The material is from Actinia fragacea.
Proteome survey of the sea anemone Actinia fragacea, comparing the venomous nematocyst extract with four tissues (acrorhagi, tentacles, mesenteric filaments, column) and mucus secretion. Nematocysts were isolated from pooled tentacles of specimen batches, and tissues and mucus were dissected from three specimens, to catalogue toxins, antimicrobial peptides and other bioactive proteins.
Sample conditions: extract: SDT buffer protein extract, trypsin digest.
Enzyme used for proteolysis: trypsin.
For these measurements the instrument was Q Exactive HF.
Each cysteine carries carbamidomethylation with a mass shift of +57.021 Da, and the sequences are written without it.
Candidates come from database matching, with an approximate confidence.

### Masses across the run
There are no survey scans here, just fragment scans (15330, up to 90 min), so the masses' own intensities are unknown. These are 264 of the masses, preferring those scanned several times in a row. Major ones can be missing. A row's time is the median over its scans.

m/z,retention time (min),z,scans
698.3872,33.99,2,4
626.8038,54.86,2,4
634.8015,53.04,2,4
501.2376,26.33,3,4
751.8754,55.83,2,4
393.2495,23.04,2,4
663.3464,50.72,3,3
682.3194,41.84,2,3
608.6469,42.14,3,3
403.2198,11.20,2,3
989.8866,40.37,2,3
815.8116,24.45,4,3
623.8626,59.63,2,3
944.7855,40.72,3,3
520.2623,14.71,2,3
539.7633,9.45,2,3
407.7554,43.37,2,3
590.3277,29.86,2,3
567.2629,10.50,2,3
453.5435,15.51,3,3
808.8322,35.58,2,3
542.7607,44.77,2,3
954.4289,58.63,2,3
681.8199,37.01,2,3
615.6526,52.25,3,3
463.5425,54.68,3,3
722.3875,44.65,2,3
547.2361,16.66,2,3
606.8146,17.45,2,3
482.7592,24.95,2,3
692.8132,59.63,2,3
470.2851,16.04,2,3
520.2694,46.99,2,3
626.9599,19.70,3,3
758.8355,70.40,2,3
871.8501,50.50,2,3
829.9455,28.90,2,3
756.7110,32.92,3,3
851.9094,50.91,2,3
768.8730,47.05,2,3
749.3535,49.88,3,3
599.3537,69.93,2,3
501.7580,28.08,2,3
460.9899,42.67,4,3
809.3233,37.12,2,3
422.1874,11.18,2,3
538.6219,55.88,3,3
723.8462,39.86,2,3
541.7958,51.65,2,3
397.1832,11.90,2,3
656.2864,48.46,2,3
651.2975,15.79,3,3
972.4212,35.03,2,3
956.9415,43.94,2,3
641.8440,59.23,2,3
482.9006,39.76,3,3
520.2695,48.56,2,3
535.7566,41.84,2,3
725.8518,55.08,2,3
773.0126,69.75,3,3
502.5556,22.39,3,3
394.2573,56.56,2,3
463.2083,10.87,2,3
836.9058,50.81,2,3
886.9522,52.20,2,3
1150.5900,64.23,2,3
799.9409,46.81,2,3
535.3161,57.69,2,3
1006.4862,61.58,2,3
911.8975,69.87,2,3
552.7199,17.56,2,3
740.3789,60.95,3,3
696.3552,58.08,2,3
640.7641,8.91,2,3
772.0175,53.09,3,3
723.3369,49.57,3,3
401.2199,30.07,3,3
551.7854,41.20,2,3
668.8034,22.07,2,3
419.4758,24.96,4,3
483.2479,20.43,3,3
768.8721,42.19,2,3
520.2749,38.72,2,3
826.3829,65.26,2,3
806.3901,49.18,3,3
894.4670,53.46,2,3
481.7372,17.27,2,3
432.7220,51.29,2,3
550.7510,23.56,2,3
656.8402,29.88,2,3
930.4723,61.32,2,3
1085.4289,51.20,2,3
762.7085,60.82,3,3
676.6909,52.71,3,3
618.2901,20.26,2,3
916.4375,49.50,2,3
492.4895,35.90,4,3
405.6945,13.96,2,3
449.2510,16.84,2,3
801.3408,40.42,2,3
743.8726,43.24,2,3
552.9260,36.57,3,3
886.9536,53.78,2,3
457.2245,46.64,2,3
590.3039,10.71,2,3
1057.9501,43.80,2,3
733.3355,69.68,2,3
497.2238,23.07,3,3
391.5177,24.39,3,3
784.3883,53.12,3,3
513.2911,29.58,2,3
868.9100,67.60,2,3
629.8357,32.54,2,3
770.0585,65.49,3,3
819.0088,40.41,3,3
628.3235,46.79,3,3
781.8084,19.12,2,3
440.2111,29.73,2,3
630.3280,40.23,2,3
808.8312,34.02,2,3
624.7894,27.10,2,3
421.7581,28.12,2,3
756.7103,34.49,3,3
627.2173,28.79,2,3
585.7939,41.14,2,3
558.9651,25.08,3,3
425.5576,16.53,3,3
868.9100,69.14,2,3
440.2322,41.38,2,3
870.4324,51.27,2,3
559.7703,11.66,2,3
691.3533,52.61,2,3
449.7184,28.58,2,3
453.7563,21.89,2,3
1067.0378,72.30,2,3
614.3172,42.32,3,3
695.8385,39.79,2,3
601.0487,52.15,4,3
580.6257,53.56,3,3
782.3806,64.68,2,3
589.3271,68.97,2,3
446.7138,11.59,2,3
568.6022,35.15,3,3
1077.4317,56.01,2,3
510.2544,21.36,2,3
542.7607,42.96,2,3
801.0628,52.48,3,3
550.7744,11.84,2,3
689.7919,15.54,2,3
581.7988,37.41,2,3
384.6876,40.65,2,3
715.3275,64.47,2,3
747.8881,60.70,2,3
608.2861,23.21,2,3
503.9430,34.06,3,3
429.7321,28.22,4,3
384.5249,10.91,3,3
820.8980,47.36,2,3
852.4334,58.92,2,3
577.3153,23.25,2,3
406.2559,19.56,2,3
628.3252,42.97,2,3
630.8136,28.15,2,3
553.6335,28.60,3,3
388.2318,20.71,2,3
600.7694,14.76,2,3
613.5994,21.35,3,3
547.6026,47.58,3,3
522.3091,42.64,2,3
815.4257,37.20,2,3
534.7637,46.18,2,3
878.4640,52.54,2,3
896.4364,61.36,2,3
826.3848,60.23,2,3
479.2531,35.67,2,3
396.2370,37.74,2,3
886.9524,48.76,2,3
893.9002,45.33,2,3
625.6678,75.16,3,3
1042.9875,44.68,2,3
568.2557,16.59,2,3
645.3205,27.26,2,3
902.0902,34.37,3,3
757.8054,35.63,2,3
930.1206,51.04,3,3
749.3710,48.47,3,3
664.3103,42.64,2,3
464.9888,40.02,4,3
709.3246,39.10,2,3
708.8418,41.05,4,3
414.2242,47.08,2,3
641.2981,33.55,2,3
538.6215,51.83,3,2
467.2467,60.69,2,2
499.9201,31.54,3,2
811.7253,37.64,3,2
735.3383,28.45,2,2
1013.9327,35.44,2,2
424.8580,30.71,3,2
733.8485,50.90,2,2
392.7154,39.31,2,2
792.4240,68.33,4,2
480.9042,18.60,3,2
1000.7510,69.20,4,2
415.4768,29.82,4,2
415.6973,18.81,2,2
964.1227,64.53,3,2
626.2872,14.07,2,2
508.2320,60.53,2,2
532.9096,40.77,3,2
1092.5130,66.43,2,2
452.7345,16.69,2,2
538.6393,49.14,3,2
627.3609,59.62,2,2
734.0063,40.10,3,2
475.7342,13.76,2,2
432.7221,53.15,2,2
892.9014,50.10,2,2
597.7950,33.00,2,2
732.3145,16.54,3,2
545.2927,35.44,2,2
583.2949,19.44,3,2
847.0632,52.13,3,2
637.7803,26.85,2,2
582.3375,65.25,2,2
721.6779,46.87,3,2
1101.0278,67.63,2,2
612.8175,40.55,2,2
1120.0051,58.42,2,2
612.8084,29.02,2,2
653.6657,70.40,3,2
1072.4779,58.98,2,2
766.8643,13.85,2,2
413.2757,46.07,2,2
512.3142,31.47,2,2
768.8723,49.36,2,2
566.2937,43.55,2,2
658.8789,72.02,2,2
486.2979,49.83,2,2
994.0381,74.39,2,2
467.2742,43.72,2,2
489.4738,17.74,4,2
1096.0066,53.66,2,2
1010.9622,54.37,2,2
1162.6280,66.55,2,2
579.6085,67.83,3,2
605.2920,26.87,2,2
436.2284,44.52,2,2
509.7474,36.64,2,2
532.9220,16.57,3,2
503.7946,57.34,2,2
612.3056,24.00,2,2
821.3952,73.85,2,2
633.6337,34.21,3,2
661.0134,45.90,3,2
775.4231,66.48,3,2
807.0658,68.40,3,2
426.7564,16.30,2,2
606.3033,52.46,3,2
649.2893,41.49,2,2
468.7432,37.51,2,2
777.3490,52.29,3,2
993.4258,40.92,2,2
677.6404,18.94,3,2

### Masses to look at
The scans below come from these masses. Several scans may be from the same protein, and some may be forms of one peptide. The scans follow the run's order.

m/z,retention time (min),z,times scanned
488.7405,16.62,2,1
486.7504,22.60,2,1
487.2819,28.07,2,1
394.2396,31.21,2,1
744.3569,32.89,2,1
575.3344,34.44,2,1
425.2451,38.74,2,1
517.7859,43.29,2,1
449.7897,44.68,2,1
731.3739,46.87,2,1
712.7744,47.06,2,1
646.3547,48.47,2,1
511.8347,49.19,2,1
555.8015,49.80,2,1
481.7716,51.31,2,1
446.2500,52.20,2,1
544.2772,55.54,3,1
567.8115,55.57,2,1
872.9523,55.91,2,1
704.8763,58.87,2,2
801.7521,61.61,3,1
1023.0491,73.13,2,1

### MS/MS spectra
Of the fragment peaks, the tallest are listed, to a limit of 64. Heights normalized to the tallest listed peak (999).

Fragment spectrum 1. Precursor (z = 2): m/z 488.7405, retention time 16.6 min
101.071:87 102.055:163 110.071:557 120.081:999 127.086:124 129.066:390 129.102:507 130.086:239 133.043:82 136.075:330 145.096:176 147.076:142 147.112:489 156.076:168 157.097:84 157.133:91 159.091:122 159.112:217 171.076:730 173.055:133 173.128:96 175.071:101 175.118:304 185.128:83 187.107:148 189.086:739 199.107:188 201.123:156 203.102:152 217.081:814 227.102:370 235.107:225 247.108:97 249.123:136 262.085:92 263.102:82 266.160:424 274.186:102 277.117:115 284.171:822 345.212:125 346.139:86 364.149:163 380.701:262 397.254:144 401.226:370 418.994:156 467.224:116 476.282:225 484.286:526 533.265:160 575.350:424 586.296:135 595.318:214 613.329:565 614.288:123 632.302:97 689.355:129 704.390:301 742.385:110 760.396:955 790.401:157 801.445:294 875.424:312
Top candidate: TDFESIHK
Match probability: 0.99
Fragment ions:
101.071 87 none
102.055 163 imm. E
110.071 557 imm. H
120.081 999 imm. F
127.086 124 none
129.066 390 none
129.102 507 y1-18
130.086 239 y1-17
133.043 82 none
136.075 330 none
145.096 176 none
147.076 142 none
147.112 489 y1
156.076 168 none
157.097 84 none
157.133 91 none
159.091 122 none
159.112 217 none
171.076 730 none
173.055 133 none
173.128 96 SI-28 internal
175.071 101 none
175.118 304 none
185.128 83 none
187.107 148 none
189.086 739 a2
199.107 188 none
201.123 156 SI internal
203.102 152 none
217.081 814 b2
227.102 370 none
235.107 225 DF-28 internal
247.108 97 none
249.123 136 FE-28 internal
262.085 92 none
263.102 82 DF internal
266.160 424 y2-18
274.186 102 none
277.117 115 FE internal
284.171 822 y2
345.212 125 none
346.139 86 b3-18
364.149 163 b3
380.701 262 y6^2
397.254 144 y3
401.226 370 none
418.994 156 none
467.224 116 ESIH internal
476.282 225 none
484.286 526 y4
533.265 160 none
575.350 424 none
586.296 135 none
595.318 214 y5-18
613.329 565 y5
614.288 123 none
632.302 97 none
689.355 129 none
704.390 301 none
742.385 110 y6-18
760.396 955 y6
790.401 157 none
801.445 294 none
875.424 312 y7

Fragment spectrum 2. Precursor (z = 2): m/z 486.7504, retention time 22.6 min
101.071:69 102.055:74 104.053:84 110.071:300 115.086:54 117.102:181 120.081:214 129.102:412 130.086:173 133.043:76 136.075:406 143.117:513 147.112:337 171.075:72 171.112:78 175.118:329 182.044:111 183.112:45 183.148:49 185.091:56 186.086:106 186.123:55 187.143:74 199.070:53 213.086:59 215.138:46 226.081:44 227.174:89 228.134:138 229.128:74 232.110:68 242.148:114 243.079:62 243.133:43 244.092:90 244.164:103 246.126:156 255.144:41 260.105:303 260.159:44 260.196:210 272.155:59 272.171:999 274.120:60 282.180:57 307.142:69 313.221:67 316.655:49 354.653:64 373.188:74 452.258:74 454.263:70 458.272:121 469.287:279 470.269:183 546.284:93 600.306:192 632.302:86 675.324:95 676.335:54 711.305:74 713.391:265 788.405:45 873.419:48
Top candidate: VCIVNDPR
Match probability: 0.98
Fragment ions:
101.071 69 none
102.055 74 none
104.053 84 none
110.071 300 none
115.086 54 none
117.102 181 none
120.081 214 none
129.102 412 none
130.086 173 none
133.043 76 imm. C(cam)
136.075 406 none
143.117 513 none
147.112 337 none
171.075 72 none
171.112 78 none
175.118 329 y1
182.044 111 none
183.112 45 none
183.148 49 none
185.091 56 none
186.086 106 none
186.123 55 none
187.143 74 none
199.070 53 none
213.086 59 none
215.138 46 none
226.081 44 none
227.174 89 none
228.134 138 none
229.128 74 none
232.110 68 a2
242.148 114 none
243.079 62 none
243.133 43 none
244.092 90 none
244.164 103 none
246.126 156 none
255.144 41 y2-17
260.105 303 b2
260.159 44 none
260.196 210 none
272.155 59 none
272.171 999 y2
274.120 60 none
282.180 57 none
307.142 69 none
313.221 67 none
316.655 49 none
354.653 64 none
373.188 74 b3
452.258 74 none
454.263 70 none
458.272 121 none
469.287 279 none
470.269 183 none
546.284 93 none
600.306 192 y5
632.302 86 none
675.324 95 none
676.335 54 none
711.305 74 none
713.391 265 y6
788.405 45 none
873.419 48 y7

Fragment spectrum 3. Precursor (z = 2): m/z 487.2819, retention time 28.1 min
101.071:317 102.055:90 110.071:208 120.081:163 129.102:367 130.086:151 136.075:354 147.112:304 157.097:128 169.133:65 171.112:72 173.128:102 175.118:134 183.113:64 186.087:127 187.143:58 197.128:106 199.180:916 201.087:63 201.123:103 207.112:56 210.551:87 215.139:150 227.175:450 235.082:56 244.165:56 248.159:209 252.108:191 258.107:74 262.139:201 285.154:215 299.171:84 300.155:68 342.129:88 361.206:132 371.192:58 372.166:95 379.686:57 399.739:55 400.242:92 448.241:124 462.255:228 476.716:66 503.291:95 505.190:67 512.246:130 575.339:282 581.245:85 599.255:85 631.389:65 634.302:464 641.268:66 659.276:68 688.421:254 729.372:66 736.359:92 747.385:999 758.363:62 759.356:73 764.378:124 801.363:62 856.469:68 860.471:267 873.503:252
Top candidate: ILLGEAETK
Match probability: 0.99
Fragment ions:
101.071 317 none
102.055 90 imm. E
110.071 208 none
120.081 163 none
129.102 367 y1-18
130.086 151 y1-17
136.075 354 none
147.112 304 y1
157.097 128 none
169.133 65 none
171.112 72 none
173.128 102 none
175.118 134 none
183.113 64 none
186.087 127 none
187.143 58 none
197.128 106 none
199.180 916 a2
201.087 63 none
201.123 103 none
207.112 56 none
210.551 87 none
215.139 150 none
227.175 450 b2
235.082 56 none
244.165 56 none
248.159 209 y2
252.108 191 none
258.107 74 GEA internal
262.139 201 none
285.154 215 none
299.171 84 none
300.155 68 LGE internal
342.129 88 none
361.206 132 none
371.192 58 LGEA internal
372.166 95 none
379.686 57 none
399.739 55 none
400.242 92 none
448.241 124 y4
462.255 228 none
476.716 66 none
503.291 95 none
505.190 67 none
512.246 130 none
575.339 282 none
581.245 85 none
599.255 85 none
631.389 65 none
634.302 464 y6
641.268 66 none
659.276 68 none
688.421 254 none
729.372 66 y7-18
736.359 92 none
747.385 999 y7
758.363 62 none
759.356 73 none
764.378 124 none
801.363 62 none
856.469 68 none
860.471 267 y8
873.503 252 none

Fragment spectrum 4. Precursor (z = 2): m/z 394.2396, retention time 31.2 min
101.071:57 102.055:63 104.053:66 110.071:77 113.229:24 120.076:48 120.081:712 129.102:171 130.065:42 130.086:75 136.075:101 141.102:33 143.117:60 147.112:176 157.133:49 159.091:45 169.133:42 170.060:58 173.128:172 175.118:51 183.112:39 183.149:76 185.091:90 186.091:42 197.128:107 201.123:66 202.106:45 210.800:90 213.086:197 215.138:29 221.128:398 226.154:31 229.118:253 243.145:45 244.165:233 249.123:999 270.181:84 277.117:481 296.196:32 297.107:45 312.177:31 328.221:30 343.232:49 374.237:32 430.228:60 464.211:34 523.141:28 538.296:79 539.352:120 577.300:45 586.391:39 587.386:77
Top candidate: TFPVVPK
Match probability: 0.90
Fragment ions:
101.071 57 none
102.055 63 none
104.053 66 none
110.071 77 none
113.229 24 none
120.076 48 none
120.081 712 imm. F
129.102 171 y1-18
130.065 42 none
130.086 75 y1-17
136.075 101 none
141.102 33 none
143.117 60 none
147.112 176 y1
157.133 49 none
159.091 45 none
169.133 42 PV-28 internal
170.060 58 none
173.128 172 none
175.118 51 none
183.112 39 none
183.149 76 none
185.091 90 none
186.091 42 none
197.128 107 PV internal
201.123 66 none
202.106 45 none
210.800 90 none
213.086 197 none
215.138 29 none
221.128 398 a2
226.154 31 y2-18
229.118 253 none
243.145 45 none
244.165 233 y2
249.123 999 b2
270.181 84 y5^2
277.117 481 none
296.196 32 PVV internal
297.107 45 none
312.177 31 none
328.221 30 none
343.232 49 y3
374.237 32 none
430.228 60 none
464.211 34 none
523.141 28 none
538.296 79 none
539.352 120 y5
577.300 45 none
586.391 39 none
587.386 77 none

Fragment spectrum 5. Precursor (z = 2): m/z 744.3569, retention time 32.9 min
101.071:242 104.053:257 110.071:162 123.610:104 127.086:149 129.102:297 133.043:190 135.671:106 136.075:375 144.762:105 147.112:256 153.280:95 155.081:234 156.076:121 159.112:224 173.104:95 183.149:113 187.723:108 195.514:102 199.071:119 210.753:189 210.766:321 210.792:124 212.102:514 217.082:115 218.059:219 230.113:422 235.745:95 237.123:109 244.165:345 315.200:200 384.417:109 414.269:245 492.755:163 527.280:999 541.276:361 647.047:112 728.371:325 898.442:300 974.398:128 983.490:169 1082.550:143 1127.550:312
Top candidate: ASAMTQEEIPDAPK
Match probability: 0.99
Fragment ions:
101.071 242 imm. Q
104.053 257 imm. M
110.071 162 none
123.610 104 none
127.086 149 none
129.102 297 y1-18
133.043 190 none
135.671 106 none
136.075 375 none
144.762 105 none
147.112 256 y1
153.280 95 none
155.081 234 none
156.076 121 none
159.112 224 none
173.104 95 none
183.149 113 none
187.723 108 none
195.514 102 none
199.071 119 none
210.753 189 none
210.766 321 none
210.792 124 none
212.102 514 b3-18
217.082 115 none
218.059 219 none
230.113 422 b3
235.745 95 none
237.123 109 none
244.165 345 y2
315.200 200 y3
384.417 109 none
414.269 245 none
492.755 163 none
527.280 999 y5
541.276 361 none
647.047 112 none
728.371 325 none
898.442 300 y8
974.398 128 none
983.490 169 none
1082.550 143 none
1127.550 312 y10

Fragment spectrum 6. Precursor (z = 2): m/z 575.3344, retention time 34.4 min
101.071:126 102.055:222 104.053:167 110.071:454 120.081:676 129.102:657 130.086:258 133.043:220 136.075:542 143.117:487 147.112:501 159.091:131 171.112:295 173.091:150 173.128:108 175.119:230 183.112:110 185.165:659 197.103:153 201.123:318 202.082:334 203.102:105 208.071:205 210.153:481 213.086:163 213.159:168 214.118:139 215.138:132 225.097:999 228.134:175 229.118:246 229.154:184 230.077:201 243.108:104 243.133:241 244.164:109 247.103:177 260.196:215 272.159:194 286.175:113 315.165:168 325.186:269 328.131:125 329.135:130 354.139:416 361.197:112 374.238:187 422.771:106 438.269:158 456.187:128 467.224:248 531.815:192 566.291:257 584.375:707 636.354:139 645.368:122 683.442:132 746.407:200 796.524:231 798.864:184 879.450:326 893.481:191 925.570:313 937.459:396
Top candidate: SHELVPINIK
Match probability: 0.99
Fragment ions:
101.071 126 none
102.055 222 imm. E
104.053 167 none
110.071 454 imm. H
120.081 676 none
129.102 657 y1-18
130.086 258 y1-17
133.043 220 none
136.075 542 none
143.117 487 none
147.112 501 y1
159.091 131 none
171.112 295 none
173.091 150 none
173.128 108 none
175.119 230 none
183.112 110 none
185.165 659 none
197.103 153 a2
201.123 318 none
202.082 334 none
203.102 105 none
208.071 205 none
210.153 481 none
213.086 163 none
213.159 168 none
214.118 139 none
215.138 132 none
225.097 999 b2
228.134 175 none
229.118 246 none
229.154 184 none
230.077 201 none
243.108 104 none
243.133 241 none
244.164 109 none
247.103 177 none
260.196 215 y2
272.159 194 none
286.175 113 none
315.165 168 none
325.186 269 PIN internal
328.131 125 none
329.135 130 none
354.139 416 b3
361.197 112 none
374.238 187 y3
422.771 106 none
438.269 158 PINI internal
456.187 128 none
467.224 248 b4
531.815 192 y9^2
566.291 257 b5
584.375 707 y5
636.354 139 none
645.368 122 none
683.442 132 y6
746.407 200 none
796.524 231 y7
798.864 184 none
879.450 326 none
893.481 191 none
925.570 313 y8
937.459 396 none

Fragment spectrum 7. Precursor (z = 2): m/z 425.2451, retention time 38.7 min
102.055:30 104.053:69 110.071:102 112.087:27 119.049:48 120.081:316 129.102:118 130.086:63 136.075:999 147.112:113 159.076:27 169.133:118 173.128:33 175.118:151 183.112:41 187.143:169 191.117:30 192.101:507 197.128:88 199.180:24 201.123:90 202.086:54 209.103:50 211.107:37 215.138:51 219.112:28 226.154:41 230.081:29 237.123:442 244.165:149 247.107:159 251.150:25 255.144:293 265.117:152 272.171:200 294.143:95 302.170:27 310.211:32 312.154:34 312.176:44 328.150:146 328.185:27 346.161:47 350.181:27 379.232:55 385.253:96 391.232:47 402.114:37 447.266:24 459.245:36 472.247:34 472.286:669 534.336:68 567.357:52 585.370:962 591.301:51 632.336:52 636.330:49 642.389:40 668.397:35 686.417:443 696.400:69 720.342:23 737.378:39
Top candidate: YTLSIPR
Match probability: 0.99
Fragment ions:
102.055 30 none
104.053 69 none
110.071 102 none
112.087 27 imm. R-17
119.049 48 none
120.081 316 none
129.102 118 none
130.086 63 none
136.075 999 imm. Y
147.112 113 none
159.076 27 none
169.133 118 none
173.128 33 LS-28 internal
175.118 151 y1
183.112 41 LS-18 internal
187.143 169 TL-28 internal
191.117 30 none
192.101 507 none
197.128 88 TL-18 internal
199.180 24 none
201.123 90 LS internal
202.086 54 none
209.103 50 none
211.107 37 none
215.138 51 TL internal
219.112 28 none
226.154 41 none
230.081 29 none
237.123 442 a2
244.165 149 none
247.107 159 b2-18
251.150 25 none
255.144 293 y2-17
265.117 152 b2
272.171 200 y2
294.143 95 none
302.170 27 TLS internal
310.211 32 none
312.154 34 none
312.176 44 none
328.150 146 none
328.185 27 none
346.161 47 none
350.181 27 none
379.232 55 none
385.253 96 y3
391.232 47 none
402.114 37 none
447.266 24 none
459.245 36 none
472.247 34 none
472.286 669 y4
534.336 68 none
567.357 52 y5-18
585.370 962 y5
591.301 51 none
632.336 52 none
636.330 49 none
642.389 40 none
668.397 35 none
686.417 443 y6
696.400 69 none
720.342 23 none
737.378 39 none

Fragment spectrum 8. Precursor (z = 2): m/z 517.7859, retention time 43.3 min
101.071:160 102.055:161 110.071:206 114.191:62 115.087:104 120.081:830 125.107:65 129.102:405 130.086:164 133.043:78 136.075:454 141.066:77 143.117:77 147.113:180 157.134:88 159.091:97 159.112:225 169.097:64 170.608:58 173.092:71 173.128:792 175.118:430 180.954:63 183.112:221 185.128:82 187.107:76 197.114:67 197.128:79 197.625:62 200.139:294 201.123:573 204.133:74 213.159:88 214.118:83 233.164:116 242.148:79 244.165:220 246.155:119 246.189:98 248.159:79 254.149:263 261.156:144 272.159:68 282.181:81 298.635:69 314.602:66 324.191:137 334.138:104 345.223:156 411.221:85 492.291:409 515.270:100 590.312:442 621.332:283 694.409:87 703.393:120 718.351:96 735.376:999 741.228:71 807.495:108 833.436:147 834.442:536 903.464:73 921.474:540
Top candidate: LSVNEFVAR
Match probability: 0.99
Fragment ions:
101.071 160 none
102.055 161 imm. E
110.071 206 none
114.191 62 none
115.087 104 none
120.081 830 imm. F
125.107 65 none
129.102 405 none
130.086 164 none
133.043 78 none
136.075 454 none
141.066 77 none
143.117 77 none
147.113 180 none
157.134 88 none
159.091 97 none
159.112 225 SV-28 internal
169.097 64 SV-18 internal
170.608 58 none
173.092 71 none
173.128 792 a2
175.118 430 y1
180.954 63 none
183.112 221 b2-18
185.128 82 none
187.107 76 SV internal
197.114 67 none
197.128 79 none
197.625 62 none
200.139 294 none
201.123 573 b2
204.133 74 none
213.159 88 none
214.118 83 VN internal
233.164 116 none
242.148 79 none
244.165 220 none
246.155 119 y2
246.189 98 none
248.159 79 none
254.149 263 none
261.156 144 none
272.159 68 none
282.181 81 b3-18
298.635 69 none
314.602 66 none
324.191 137 none
334.138 104 none
345.223 156 y3
411.221 85 none
492.291 409 y4
515.270 100 none
590.312 442 none
621.332 283 y5
694.409 87 none
703.393 120 none
718.351 96 y6-17
735.376 999 y6
741.228 71 none
807.495 108 none
833.436 147 none
834.442 536 y7
903.464 73 y8-18
921.474 540 y8

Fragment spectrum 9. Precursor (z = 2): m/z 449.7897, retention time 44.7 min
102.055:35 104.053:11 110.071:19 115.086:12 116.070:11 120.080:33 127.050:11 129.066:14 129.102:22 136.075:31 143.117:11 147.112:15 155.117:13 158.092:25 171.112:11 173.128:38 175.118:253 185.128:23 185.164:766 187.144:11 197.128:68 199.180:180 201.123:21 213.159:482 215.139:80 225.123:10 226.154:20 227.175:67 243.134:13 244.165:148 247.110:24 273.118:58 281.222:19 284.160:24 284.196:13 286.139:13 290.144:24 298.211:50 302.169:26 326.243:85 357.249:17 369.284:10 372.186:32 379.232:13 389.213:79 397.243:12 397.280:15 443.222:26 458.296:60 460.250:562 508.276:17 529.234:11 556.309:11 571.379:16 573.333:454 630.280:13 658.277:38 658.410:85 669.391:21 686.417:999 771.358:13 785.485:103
Top candidate: LVLIAVDR
Match probability: 0.99
Fragment ions:
102.055 35 none
104.053 11 none
110.071 19 none
115.086 12 none
116.070 11 none
120.080 33 none
127.050 11 none
129.066 14 none
129.102 22 none
136.075 31 none
143.117 11 AV-28 internal
147.112 15 none
155.117 13 none
158.092 25 y1-17
171.112 11 AV internal
173.128 38 none
175.118 253 y1
185.128 23 IA internal
185.164 766 a2
187.144 11 none
197.128 68 none
199.180 180 LI-28 internal
201.123 21 none
213.159 482 b2
215.139 80 none
225.123 10 none
226.154 20 none
227.175 67 LI internal
243.134 13 none
244.165 148 none
247.110 24 none
273.118 58 y2-17
281.222 19 none
284.160 24 none
284.196 13 IAV internal
286.139 13 AVD internal
290.144 24 y2
298.211 50 LIA internal
302.169 26 none
326.243 85 b3
357.249 17 none
369.284 10 none
372.186 32 y3-17
379.232 13 none
389.213 79 y3
397.243 12 none
397.280 15 VLIA internal
443.222 26 y4-17
458.296 60 none
460.250 562 y4
508.276 17 none
529.234 11 none
556.309 11 y5-17
571.379 16 none
573.333 454 y5
630.280 13 none
658.277 38 none
658.410 85 none
669.391 21 y6-17
686.417 999 y6
771.358 13 none
785.485 103 y7

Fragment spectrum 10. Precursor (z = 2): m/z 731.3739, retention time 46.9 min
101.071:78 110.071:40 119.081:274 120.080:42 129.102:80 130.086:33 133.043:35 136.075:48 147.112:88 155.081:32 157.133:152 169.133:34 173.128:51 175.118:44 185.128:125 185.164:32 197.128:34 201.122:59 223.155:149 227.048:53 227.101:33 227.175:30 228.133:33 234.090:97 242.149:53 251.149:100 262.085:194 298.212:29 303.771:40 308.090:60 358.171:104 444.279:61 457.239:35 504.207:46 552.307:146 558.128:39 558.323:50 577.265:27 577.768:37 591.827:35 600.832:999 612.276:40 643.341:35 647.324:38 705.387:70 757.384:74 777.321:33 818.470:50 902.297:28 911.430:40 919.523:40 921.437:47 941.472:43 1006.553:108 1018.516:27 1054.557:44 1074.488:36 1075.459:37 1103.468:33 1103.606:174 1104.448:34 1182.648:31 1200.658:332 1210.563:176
Top candidate: TCPPSTLFNPSLK
Match probability: 0.99
Fragment ions:
101.071 78 none
110.071 40 none
119.081 274 none
120.080 42 imm. F
129.102 80 y1-18
130.086 33 y1-17
133.043 35 imm. C(cam)
136.075 48 none
147.112 88 y1
155.081 32 none
157.133 152 none
169.133 34 none
173.128 51 SL-28 internal
175.118 44 none
185.128 125 none
185.164 32 none
197.128 34 none
201.122 59 SL internal
223.155 149 none
227.048 53 none
227.101 33 none
227.175 30 none
228.133 33 none
234.090 97 a2
242.149 53 none
251.149 100 none
262.085 194 b2
298.212 29 none
303.771 40 none
308.090 60 none
358.171 104 none
444.279 61 y4
457.239 35 none
504.207 46 none
552.307 146 y10^2
558.128 39 none
558.323 50 y5
577.265 27 none
577.768 37 none
591.827 35 y11-18^2
600.832 999 y11^2
612.276 40 none
643.341 35 PPSTLF internal
647.324 38 none
705.387 70 y6
757.384 74 none
777.321 33 none
818.470 50 y7
902.297 28 none
911.430 40 none
919.523 40 y8
921.437 47 none
941.472 43 none
1006.553 108 y9
1018.516 27 none
1054.557 44 none
1074.488 36 none
1075.459 37 none
1103.468 33 none
1103.606 174 y10
1104.448 34 none
1182.648 31 y11-18
1200.658 332 y11
1210.563 176 none

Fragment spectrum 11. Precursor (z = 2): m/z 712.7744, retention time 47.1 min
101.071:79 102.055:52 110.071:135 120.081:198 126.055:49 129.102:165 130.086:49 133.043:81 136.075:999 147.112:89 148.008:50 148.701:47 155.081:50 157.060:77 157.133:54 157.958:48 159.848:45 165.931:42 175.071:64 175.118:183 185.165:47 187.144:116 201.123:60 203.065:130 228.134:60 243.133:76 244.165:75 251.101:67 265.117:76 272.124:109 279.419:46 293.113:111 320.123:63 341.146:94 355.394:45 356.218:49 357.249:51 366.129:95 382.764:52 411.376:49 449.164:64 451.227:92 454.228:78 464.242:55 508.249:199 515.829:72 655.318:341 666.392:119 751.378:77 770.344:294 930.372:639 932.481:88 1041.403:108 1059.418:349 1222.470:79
Top candidate: SDYECDFGFER
Match probability: 0.99
Fragment ions:
101.071 79 none
102.055 52 imm. E
110.071 135 none
120.081 198 imm. F
126.055 49 none
129.102 165 none
130.086 49 none
133.043 81 imm. C(cam)
136.075 999 imm. Y
147.112 89 none
148.008 50 none
148.701 47 none
155.081 50 none
157.060 77 none
157.133 54 none
157.958 48 none
159.848 45 none
165.931 42 none
175.071 64 a2
175.118 183 y1
185.165 47 none
187.144 116 none
201.123 60 none
203.065 130 b2
228.134 60 none
243.133 76 none
244.165 75 none
251.101 67 none
265.117 76 YE-28 internal
272.124 109 none
279.419 46 none
293.113 111 YE internal
320.123 63 DFG internal
341.146 94 none
355.394 45 none
356.218 49 none
357.249 51 none
366.129 95 b3
382.764 52 none
411.376 49 none
449.164 64 none
451.227 92 y3
454.228 78 none
464.242 55 none
508.249 199 y4
515.829 72 none
655.318 341 y5
666.392 119 none
751.378 77 none
770.344 294 y6
930.372 639 y7
932.481 88 none
1041.403 108 y8-18
1059.418 349 y8
1222.470 79 y9

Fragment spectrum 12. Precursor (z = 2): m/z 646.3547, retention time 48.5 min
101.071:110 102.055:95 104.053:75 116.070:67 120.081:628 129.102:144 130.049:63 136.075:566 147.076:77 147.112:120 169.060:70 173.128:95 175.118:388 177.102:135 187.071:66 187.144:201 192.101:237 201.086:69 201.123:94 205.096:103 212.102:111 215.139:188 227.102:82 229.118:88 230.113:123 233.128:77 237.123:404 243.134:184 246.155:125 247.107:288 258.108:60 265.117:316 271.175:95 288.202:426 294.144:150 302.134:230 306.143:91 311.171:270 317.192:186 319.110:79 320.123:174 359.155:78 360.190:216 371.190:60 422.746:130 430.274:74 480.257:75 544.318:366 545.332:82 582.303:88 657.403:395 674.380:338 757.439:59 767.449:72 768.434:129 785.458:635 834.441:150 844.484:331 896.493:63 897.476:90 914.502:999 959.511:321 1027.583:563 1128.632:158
Top candidate: YTIEQLNLAAR
Match probability: 0.99
Fragment ions:
101.071 110 imm. Q
102.055 95 imm. E
104.053 75 none
116.070 67 none
120.081 628 none
129.102 144 none
130.049 63 none
136.075 566 imm. Y
147.076 77 none
147.112 120 none
169.060 70 none
173.128 95 none
175.118 388 y1
177.102 135 none
187.071 66 none
187.144 201 TI-28 internal
192.101 237 none
201.086 69 none
201.123 94 none
205.096 103 none
212.102 111 none
215.139 188 TI internal
227.102 82 none
229.118 88 none
230.113 123 EQ-28 internal
233.128 77 none
237.123 404 a2
243.134 184 IE internal
246.155 125 y2
247.107 288 b2-18
258.108 60 EQ internal
265.117 316 b2
271.175 95 none
288.202 426 none
294.144 150 none
302.134 230 none
306.143 91 none
311.171 270 none
317.192 186 y3
319.110 79 none
320.123 174 none
359.155 78 none
360.190 216 b3-18
371.190 60 IEQ internal
422.746 130 none
430.274 74 y4
480.257 75 none
544.318 366 y5
545.332 82 none
582.303 88 none
657.403 395 y6
674.380 338 none
757.439 59 none
767.449 72 none
768.434 129 y7-17
785.458 635 y7
834.441 150 none
844.484 331 none
896.493 63 y8-18
897.476 90 y8-17
914.502 999 y8
959.511 321 none
1027.583 563 y9
1128.632 158 y10

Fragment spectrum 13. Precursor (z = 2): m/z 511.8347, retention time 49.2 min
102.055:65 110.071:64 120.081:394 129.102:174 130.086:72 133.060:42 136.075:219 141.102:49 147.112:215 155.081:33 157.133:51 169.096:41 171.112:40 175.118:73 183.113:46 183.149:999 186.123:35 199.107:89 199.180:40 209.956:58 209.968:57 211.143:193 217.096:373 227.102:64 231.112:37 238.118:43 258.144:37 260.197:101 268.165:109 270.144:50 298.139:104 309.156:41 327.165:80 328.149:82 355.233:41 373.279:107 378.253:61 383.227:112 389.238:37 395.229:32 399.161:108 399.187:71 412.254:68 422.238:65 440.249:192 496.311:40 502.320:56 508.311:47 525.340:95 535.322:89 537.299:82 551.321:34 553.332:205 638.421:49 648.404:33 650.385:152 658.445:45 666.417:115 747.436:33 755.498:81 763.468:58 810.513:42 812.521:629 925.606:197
Top candidate: PLGPTAIILK
Match probability: 0.99
Fragment ions:
102.055 65 none
110.071 64 none
120.081 394 none
129.102 174 y1-18
130.086 72 y1-17
133.060 42 none
136.075 219 none
141.102 49 none
147.112 215 y1
155.081 33 GP internal
157.133 51 none
169.096 41 none
171.112 40 LG internal
175.118 73 none
183.113 46 none
183.149 999 a2
186.123 35 none
199.107 89 PT internal
199.180 40 none
209.956 58 none
209.968 57 none
211.143 193 b2
217.096 373 none
227.102 64 none
231.112 37 none
238.118 43 none
258.144 37 none
260.197 101 y2
268.165 109 b3
270.144 50 PTA internal
298.139 104 none
309.156 41 none
327.165 80 GPTA internal
328.149 82 none
355.233 41 none
373.279 107 y3
378.253 61 y7^2
383.227 112 PTAI internal
389.238 37 none
395.229 32 none
399.161 108 none
399.187 71 none
412.254 68 none
422.238 65 none
440.249 192 none
496.311 40 PTAII internal
502.320 56 none
508.311 47 none
525.340 95 none
535.322 89 none
537.299 82 b6
551.321 34 none
553.332 205 none
638.421 49 none
648.404 33 none
650.385 152 b7
658.445 45 y6
666.417 115 none
747.436 33 none
755.498 81 y7
763.468 58 b8
810.513 42 none
812.521 629 y8
925.606 197 y9

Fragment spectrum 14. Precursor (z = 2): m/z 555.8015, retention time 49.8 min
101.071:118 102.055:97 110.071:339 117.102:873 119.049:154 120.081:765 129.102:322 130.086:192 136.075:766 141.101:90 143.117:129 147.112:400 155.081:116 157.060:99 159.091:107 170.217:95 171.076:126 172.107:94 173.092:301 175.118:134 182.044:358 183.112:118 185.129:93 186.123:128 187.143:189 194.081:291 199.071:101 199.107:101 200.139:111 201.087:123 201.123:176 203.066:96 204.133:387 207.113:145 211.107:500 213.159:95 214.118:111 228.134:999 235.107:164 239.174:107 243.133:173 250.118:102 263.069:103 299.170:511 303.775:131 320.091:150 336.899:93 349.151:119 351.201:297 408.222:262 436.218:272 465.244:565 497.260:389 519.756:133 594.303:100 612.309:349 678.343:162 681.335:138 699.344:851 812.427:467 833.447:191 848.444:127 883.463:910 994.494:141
Top candidate: VQALSFGGFGK
Match probability: 0.99
Fragment ions:
101.071 118 imm. Q
102.055 97 none
110.071 339 none
117.102 873 none
119.049 154 none
120.081 765 imm. F
129.102 322 y1-18
130.086 192 y1-17
136.075 766 none
141.101 90 none
143.117 129 none
147.112 400 y1
155.081 116 none
157.060 99 none
159.091 107 none
170.217 95 none
171.076 126 none
172.107 94 none
173.092 301 none
175.118 134 none
182.044 358 none
183.112 118 LS-18 internal
185.129 93 AL internal
186.123 128 y2-18
187.143 189 none
194.081 291 none
199.071 101 none
199.107 101 none
200.139 111 a2
201.087 123 none
201.123 176 LS internal
203.066 96 none
204.133 387 y2
207.113 145 SF-28 internal
211.107 500 b2-17
213.159 95 none
214.118 111 none
228.134 999 b2
235.107 164 SF internal
239.174 107 none
243.133 173 none
250.118 102 none
263.069 103 none
299.170 511 b3
303.775 131 none
320.091 150 none
336.899 93 none
349.151 119 SFGG internal
351.201 297 y3
408.222 262 y4
436.218 272 none
465.244 565 y5
497.260 389 y10-18^2
519.756 133 none
594.303 100 none
612.309 349 y6
678.343 162 none
681.335 138 y7-18
699.344 851 y7
812.427 467 y8
833.447 191 none
848.444 127 none
883.463 910 y9
994.494 141 y10-17

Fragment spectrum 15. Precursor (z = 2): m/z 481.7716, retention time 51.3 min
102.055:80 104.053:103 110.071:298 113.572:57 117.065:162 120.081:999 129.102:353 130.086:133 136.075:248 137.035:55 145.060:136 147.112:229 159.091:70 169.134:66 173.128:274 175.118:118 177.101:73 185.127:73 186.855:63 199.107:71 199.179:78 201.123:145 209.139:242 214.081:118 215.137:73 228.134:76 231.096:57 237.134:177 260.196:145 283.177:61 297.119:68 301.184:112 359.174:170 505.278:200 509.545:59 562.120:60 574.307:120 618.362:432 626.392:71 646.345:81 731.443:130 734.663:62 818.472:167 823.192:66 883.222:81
Top candidate: GSSLLNMLK
Match probability: 0.99
Fragment ions:
102.055 80 none
104.053 103 imm. M
110.071 298 none
113.572 57 none
117.065 162 a2
120.081 999 none
129.102 353 y1-18
130.086 133 y1-17
136.075 248 none
137.035 55 none
145.060 136 b2
147.112 229 y1
159.091 70 none
169.134 66 none
173.128 274 none
175.118 118 none
177.101 73 none
185.127 73 none
186.855 63 none
199.107 71 none
199.179 78 none
201.123 145 none
209.139 242 none
214.081 118 b3-18
215.137 73 none
228.134 76 none
231.096 57 none
237.134 177 none
260.196 145 y2
283.177 61 none
297.119 68 none
301.184 112 none
359.174 170 LNM internal
505.278 200 y4
509.545 59 none
562.120 60 none
574.307 120 none
618.362 432 y5
626.392 71 none
646.345 81 none
731.443 130 y6
734.663 62 none
818.472 167 y7
823.192 66 none
883.222 81 none

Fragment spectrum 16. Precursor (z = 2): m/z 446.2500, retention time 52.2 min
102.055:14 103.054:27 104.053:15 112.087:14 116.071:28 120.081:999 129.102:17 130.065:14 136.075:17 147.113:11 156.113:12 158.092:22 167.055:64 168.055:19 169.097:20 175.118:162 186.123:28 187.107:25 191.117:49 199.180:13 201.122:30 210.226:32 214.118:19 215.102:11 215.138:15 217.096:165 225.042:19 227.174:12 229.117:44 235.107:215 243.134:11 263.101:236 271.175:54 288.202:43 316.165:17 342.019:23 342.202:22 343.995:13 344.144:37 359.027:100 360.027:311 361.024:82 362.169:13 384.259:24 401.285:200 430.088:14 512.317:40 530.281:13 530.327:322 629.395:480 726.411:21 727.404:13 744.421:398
Top candidate: FDVELLR
Match probability: 0.99
Fragment ions:
102.055 14 imm. E
103.054 27 none
104.053 15 none
112.087 14 imm. R-17
116.071 28 none
120.081 999 imm. F
129.102 17 none
130.065 14 none
136.075 17 none
147.113 11 none
156.113 12 none
158.092 22 y1-17
167.055 64 none
168.055 19 none
169.097 20 none
175.118 162 y1
186.123 28 none
187.107 25 DV-28 internal
191.117 49 none
199.180 13 LL-28 internal
201.122 30 VE-28 internal
210.226 32 none
214.118 19 none
215.102 11 DV internal
215.138 15 EL-28 internal
217.096 165 none
225.042 19 none
227.174 12 LL internal
229.117 44 VE internal
235.107 215 a2
243.134 11 EL internal
263.101 236 b2
271.175 54 y2-17
288.202 43 y2
316.165 17 none
342.019 23 none
342.202 22 VEL internal
343.995 13 none
344.144 37 DVE internal
359.027 100 none
360.027 311 none
361.024 82 none
362.169 13 b3
384.259 24 y3-17
401.285 200 y3
430.088 14 none
512.317 40 y4-18
530.281 13 none
530.327 322 y4
629.395 480 y5
726.411 21 y6-18
727.404 13 none
744.421 398 y6

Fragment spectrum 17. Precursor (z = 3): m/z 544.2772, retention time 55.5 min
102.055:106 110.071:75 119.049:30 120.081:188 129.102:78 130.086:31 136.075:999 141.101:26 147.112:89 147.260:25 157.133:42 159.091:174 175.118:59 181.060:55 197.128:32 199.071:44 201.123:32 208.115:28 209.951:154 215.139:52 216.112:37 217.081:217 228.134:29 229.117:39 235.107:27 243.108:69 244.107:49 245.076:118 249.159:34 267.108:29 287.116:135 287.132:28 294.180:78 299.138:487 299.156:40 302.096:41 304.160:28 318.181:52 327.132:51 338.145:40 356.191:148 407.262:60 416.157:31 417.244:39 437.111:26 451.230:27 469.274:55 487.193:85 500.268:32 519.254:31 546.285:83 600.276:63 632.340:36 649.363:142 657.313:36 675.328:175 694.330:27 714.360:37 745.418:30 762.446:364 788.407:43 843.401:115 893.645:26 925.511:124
Top candidate: KEEIVDEIEELER
Match probability: 0.90
Fragment ions:
102.055 106 imm. E
110.071 75 none
119.049 30 none
120.081 188 none
129.102 78 none
130.086 31 none
136.075 999 none
141.101 26 none
147.112 89 none
147.260 25 none
157.133 42 none
159.091 174 none
175.118 59 y1
181.060 55 none
197.128 32 none
199.071 44 none
201.123 32 none
208.115 28 none
209.951 154 none
215.139 52 none
216.112 37 none
217.081 217 none
228.134 29 none
229.117 39 none
235.107 27 none
243.108 69 none
244.107 49 none
245.076 118 none
249.159 34 none
267.108 29 none
287.116 135 none
287.132 28 y2-17
294.180 78 none
299.138 487 none
299.156 40 none
302.096 41 none
304.160 28 y2
318.181 52 none
327.132 51 none
338.145 40 none
356.191 148 none
407.262 60 none
416.157 31 none
417.244 39 y3
437.111 26 none
451.230 27 none
469.274 55 none
487.193 85 none
500.268 32 b4
519.254 31 none
546.285 83 y4
600.276 63 none
632.340 36 none
649.363 142 none
657.313 36 y5-18
675.328 175 y5
694.330 27 none
714.360 37 b6
745.418 30 none
762.446 364 none
788.407 43 y6
843.401 115 b7
893.645 26 none
925.511 124 none

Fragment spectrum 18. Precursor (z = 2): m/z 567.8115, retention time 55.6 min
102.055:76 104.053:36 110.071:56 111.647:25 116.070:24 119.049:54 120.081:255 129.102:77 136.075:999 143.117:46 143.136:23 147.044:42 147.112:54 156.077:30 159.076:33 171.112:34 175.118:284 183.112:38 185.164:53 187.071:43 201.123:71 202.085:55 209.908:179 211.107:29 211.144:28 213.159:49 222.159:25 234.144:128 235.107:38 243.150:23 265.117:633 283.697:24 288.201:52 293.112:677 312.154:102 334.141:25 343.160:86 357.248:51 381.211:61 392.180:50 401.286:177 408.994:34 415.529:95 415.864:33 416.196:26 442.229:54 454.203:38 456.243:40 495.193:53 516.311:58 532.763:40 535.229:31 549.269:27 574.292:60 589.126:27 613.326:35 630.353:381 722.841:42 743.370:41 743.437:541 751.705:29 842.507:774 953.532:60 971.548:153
Top candidate: YEVLNDILR
Match probability: 0.99
Fragment ions:
102.055 76 imm. E
104.053 36 none
110.071 56 none
111.647 25 none
116.070 24 none
119.049 54 none
120.081 255 none
129.102 77 none
136.075 999 imm. Y
143.117 46 none
143.136 23 none
147.044 42 none
147.112 54 none
156.077 30 none
159.076 33 none
171.112 34 none
175.118 284 y1
183.112 38 none
185.164 53 VL-28 internal
187.071 43 none
201.123 71 none
202.085 55 none
209.908 179 none
211.107 29 none
211.144 28 none
213.159 49 VL internal
222.159 25 none
234.144 128 none
235.107 38 none
243.150 23 none
265.117 633 a2
283.697 24 none
288.201 52 y2
293.112 677 b2
312.154 102 none
334.141 25 none
343.160 86 LND internal
357.248 51 none
381.211 61 none
392.180 50 b3
401.286 177 y3
408.994 34 none
415.529 95 none
415.864 33 none
416.196 26 none
442.229 54 VLND internal
454.203 38 none
456.243 40 EVLN internal
495.193 53 none
516.311 58 y4
532.763 40 none
535.229 31 none
549.269 27 none
574.292 60 none
589.126 27 none
613.326 35 y5-17
630.353 381 y5
722.841 42 none
743.370 41 none
743.437 541 y6
751.705 29 none
842.507 774 y7
953.532 60 y8-18
971.548 153 y8

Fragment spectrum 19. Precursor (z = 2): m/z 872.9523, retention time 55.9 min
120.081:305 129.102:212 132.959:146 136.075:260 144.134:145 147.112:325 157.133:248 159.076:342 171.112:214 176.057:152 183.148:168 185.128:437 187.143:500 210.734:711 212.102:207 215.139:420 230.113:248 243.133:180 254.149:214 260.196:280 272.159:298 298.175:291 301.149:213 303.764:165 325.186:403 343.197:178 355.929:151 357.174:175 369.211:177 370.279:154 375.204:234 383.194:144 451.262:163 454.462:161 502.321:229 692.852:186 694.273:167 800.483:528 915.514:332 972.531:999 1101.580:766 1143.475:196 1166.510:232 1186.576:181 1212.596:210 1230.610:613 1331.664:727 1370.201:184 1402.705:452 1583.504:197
Top candidate: no confident match

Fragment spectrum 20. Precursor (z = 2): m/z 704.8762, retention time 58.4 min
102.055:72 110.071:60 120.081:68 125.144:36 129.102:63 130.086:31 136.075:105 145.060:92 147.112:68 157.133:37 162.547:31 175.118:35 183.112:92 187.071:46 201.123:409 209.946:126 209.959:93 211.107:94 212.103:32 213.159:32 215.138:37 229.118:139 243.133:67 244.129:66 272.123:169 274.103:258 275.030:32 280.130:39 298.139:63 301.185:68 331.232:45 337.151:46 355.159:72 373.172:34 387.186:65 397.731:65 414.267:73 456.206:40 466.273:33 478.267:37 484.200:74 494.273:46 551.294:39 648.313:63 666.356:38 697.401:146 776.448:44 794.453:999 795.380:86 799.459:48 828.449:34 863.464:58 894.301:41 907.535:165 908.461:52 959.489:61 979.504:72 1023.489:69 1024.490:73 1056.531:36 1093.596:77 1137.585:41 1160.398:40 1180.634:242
Top candidate: EVSGELPPWLGPK
Match probability: 0.99
Fragment ions:
102.055 72 a1
110.071 60 none
120.081 68 none
125.144 36 none
129.102 63 y1-18
130.086 31 y1-17
136.075 105 none
145.060 92 SG internal
147.112 68 y1
157.133 37 none
162.547 31 none
175.118 35 none
183.112 92 none
187.071 46 GE internal
201.123 409 a2
209.946 126 none
209.959 93 none
211.107 94 b2-18
212.103 32 none
213.159 32 none
215.138 37 EL-28 internal
229.118 139 b2
243.133 67 EL internal
244.129 66 VSG internal
272.123 169 none
274.103 258 SGE internal
275.030 32 none
280.130 39 none
298.139 63 b3-18
301.185 68 y3
331.232 45 none
337.151 46 none
355.159 72 b4-18
373.172 34 b4
387.186 65 SGEL internal
397.731 65 y7^2
414.267 73 y4
456.206 40 none
466.273 33 none
478.267 37 none
484.200 74 b5-18
494.273 46 LPPW internal
551.294 39 PPWLG internal
648.313 63 none
666.356 38 none
697.401 146 y6
776.448 44 none
794.453 999 y7
795.380 86 none
799.459 48 none
828.449 34 none
863.464 58 none
894.301 41 none
907.535 165 y8
908.461 52 none
959.489 61 none
979.504 72 none
1023.489 69 none
1024.490 73 none
1056.531 36 none
1093.596 77 y10
1137.585 41 none
1160.398 40 none
1180.634 242 y11

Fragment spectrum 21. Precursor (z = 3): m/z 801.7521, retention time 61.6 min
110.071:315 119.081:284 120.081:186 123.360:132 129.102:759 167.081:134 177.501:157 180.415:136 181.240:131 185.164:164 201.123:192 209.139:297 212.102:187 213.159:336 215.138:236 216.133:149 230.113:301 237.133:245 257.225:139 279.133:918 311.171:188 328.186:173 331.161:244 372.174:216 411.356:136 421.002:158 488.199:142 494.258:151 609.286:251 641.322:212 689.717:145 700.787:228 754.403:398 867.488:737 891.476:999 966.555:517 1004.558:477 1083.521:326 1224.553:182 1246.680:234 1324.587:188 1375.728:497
Top candidate: SDKPNVLLVLTDGNTNIDSKPY
Match probability: 0.90
Fragment ions:
110.071 315 none
119.081 284 none
120.081 186 none
123.360 132 none
129.102 759 none
167.081 134 none
177.501 157 none
180.415 136 none
181.240 131 none
185.164 164 none
201.123 192 none
209.139 297 none
212.102 187 none
213.159 336 none
215.138 236 none
216.133 149 none
230.113 301 none
237.133 245 none
257.225 139 none
279.133 918 y2
311.171 188 PNV internal
328.186 173 none
331.161 244 b3
372.174 216 none
411.356 136 none
421.002 158 none
488.199 142 none
494.258 151 y4
609.286 251 y5
641.322 212 b6
689.717 145 none
700.787 228 none
754.403 398 b7
867.488 737 b8
891.476 999 none
966.555 517 b9
1004.558 477 none
1083.521 326 none
1224.553 182 none
1246.680 234 none
1324.587 188 y12
1375.728 497 none

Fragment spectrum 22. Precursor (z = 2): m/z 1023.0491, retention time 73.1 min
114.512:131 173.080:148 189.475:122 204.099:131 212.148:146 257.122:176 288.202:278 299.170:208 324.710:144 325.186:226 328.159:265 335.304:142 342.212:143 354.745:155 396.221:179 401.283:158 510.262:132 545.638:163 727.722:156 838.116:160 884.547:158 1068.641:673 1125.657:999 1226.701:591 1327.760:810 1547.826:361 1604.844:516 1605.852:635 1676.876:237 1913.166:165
Top candidate: ALGGAAGGYTTGPSELIQILR
Match probability: 0.90
Fragment ions:
114.512 131 none
173.080 148 none
189.475 122 none
204.099 131 none
212.148 146 none
257.122 176 GGAA internal
288.202 278 y2
299.170 208 b4
324.710 144 none
325.186 226 none
328.159 265 none
335.304 142 none
342.212 143 none
354.745 155 none
396.221 179 none
401.283 158 y3
510.262 132 none
545.638 163 none
727.722 156 none
838.116 160 none
884.547 158 y7
1068.641 673 y9
1125.657 999 y10
1226.701 591 y11
1327.760 810 y12
1547.826 361 y14
1604.844 516 y15
1605.852 635 y15 M+1
1676.876 237 none
1913.166 165 none

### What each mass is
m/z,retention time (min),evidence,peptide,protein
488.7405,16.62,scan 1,TDFESIHK,Uncharacterized protein LOC116303982 (A0A6P8IRA4)
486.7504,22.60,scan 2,VCIVNDPR,Bleomycin hydrolase (A0A6P8I4L2)
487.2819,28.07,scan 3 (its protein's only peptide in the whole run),ILLGEAETK,Reticulocalbin-3 (A0A6P8HML1) (rests on one peptide)
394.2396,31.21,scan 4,TFPVVPK,"2-amino-3-ketobutyrate coenzyme A ligase, mitochondrial (A0A6P8J2K4)"
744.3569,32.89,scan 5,ASAMTQEEIPDAPK,Uncharacterized protein LOC116293578 (A0A6P8HWC7)
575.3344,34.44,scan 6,SHELVPINIK,RNA-binding protein RO60 (A0A6P8HZQ9)
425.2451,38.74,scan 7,YTLSIPR,Uncharacterized protein LOC116293578 (A0A6P8HWC7)
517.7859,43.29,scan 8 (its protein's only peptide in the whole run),LSVNEFVAR,Uncharacterized protein LOC116291411 (A0A6P8HFA3) (rests on one peptide)
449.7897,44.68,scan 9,LVLIAVDR,Uncharacterized protein LOC116308191 (A0A6P8J374)
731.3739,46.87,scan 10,TCPPSTLFNPSLK,Tenascin-like (A0A6P8IWC6)
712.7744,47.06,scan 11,SDYECDFGFER,Uncharacterized protein LOC116293578 (A0A6P8HWC7)
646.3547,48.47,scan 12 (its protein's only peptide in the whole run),YTIEQLNLAAR,Uncharacterized protein LOC116296003 (A0A6P8I4J0) (rests on one peptide)
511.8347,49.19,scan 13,PLGPTAIILK,Tenascin-like (A0A6P8IWC6)
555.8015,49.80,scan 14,VQALSFGGFGK,Tenascin-like (A0A6P8IWC6)
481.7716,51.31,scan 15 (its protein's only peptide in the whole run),GSSLLNMLK,glutamyl aminopeptidase (A0A6P8I8R5) (rests on one peptide)
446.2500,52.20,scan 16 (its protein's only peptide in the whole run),FDVELLR,peptidylprolyl isomerase (A0A6P8HX91) (rests on one peptide)
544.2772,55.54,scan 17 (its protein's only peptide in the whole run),KEEIVDEIEELER,Partner of Y14 and mago-like (A0A6P8H7W1) (rests on one peptide)
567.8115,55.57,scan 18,YEVLNDILR,RNA-binding protein RO60 (A0A6P8HZQ9)
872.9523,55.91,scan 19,unlabelled,-
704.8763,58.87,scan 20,EVSGELPPWLGPK,Uncharacterized protein LOC116303982 (A0A6P8IRA4)
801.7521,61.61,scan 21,SDKPNVLLVLTDGNTNIDSKPY,Coadhesin-like (A0A6P8I726)
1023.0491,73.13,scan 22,ALGGAAGGYTTGPSELIQILR,"2-amino-3-ketobutyrate coenzyme A ligase, mitochondrial (A0A6P8J2K4)"

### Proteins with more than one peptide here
- Scans 1 and 20: 2 peptides of Uncharacterized protein LOC116303982 (LOC116303982, A0A6P8IRA4, Actinia tenebrosa). These scans cover residues 66-78 and 144-151 of its 193 residues.
- Scans 4 and 22: 2 peptides of 2-amino-3-ketobutyrate coenzyme A ligase, mitochondrial (LOC116306389, A0A6P8J2K4, Actinia tenebrosa). These scans cover residues 269-289 and 382-388 of its 424 residues.
- Scans 5, 7 and 11: 3 peptides of Uncharacterized protein LOC116293578 (LOC116293578, A0A6P8HWC7, Actinia tenebrosa). These scans cover residues 357-363, 657-667 and 1289-1302 of its 1623 residues.
- Scans 6 and 18: 2 peptides of RNA-binding protein RO60 (LOC116296927, A0A6P8HZQ9, Actinia tenebrosa). These scans cover residues 129-137 and 433-442 of its 556 residues.
- Scans 10, 13 and 14: 3 peptides of Tenascin-like (LOC116304725, A0A6P8IWC6, Actinia tenebrosa). These scans cover residues 64-76, 204-213 and 267-277 of its 347 residues.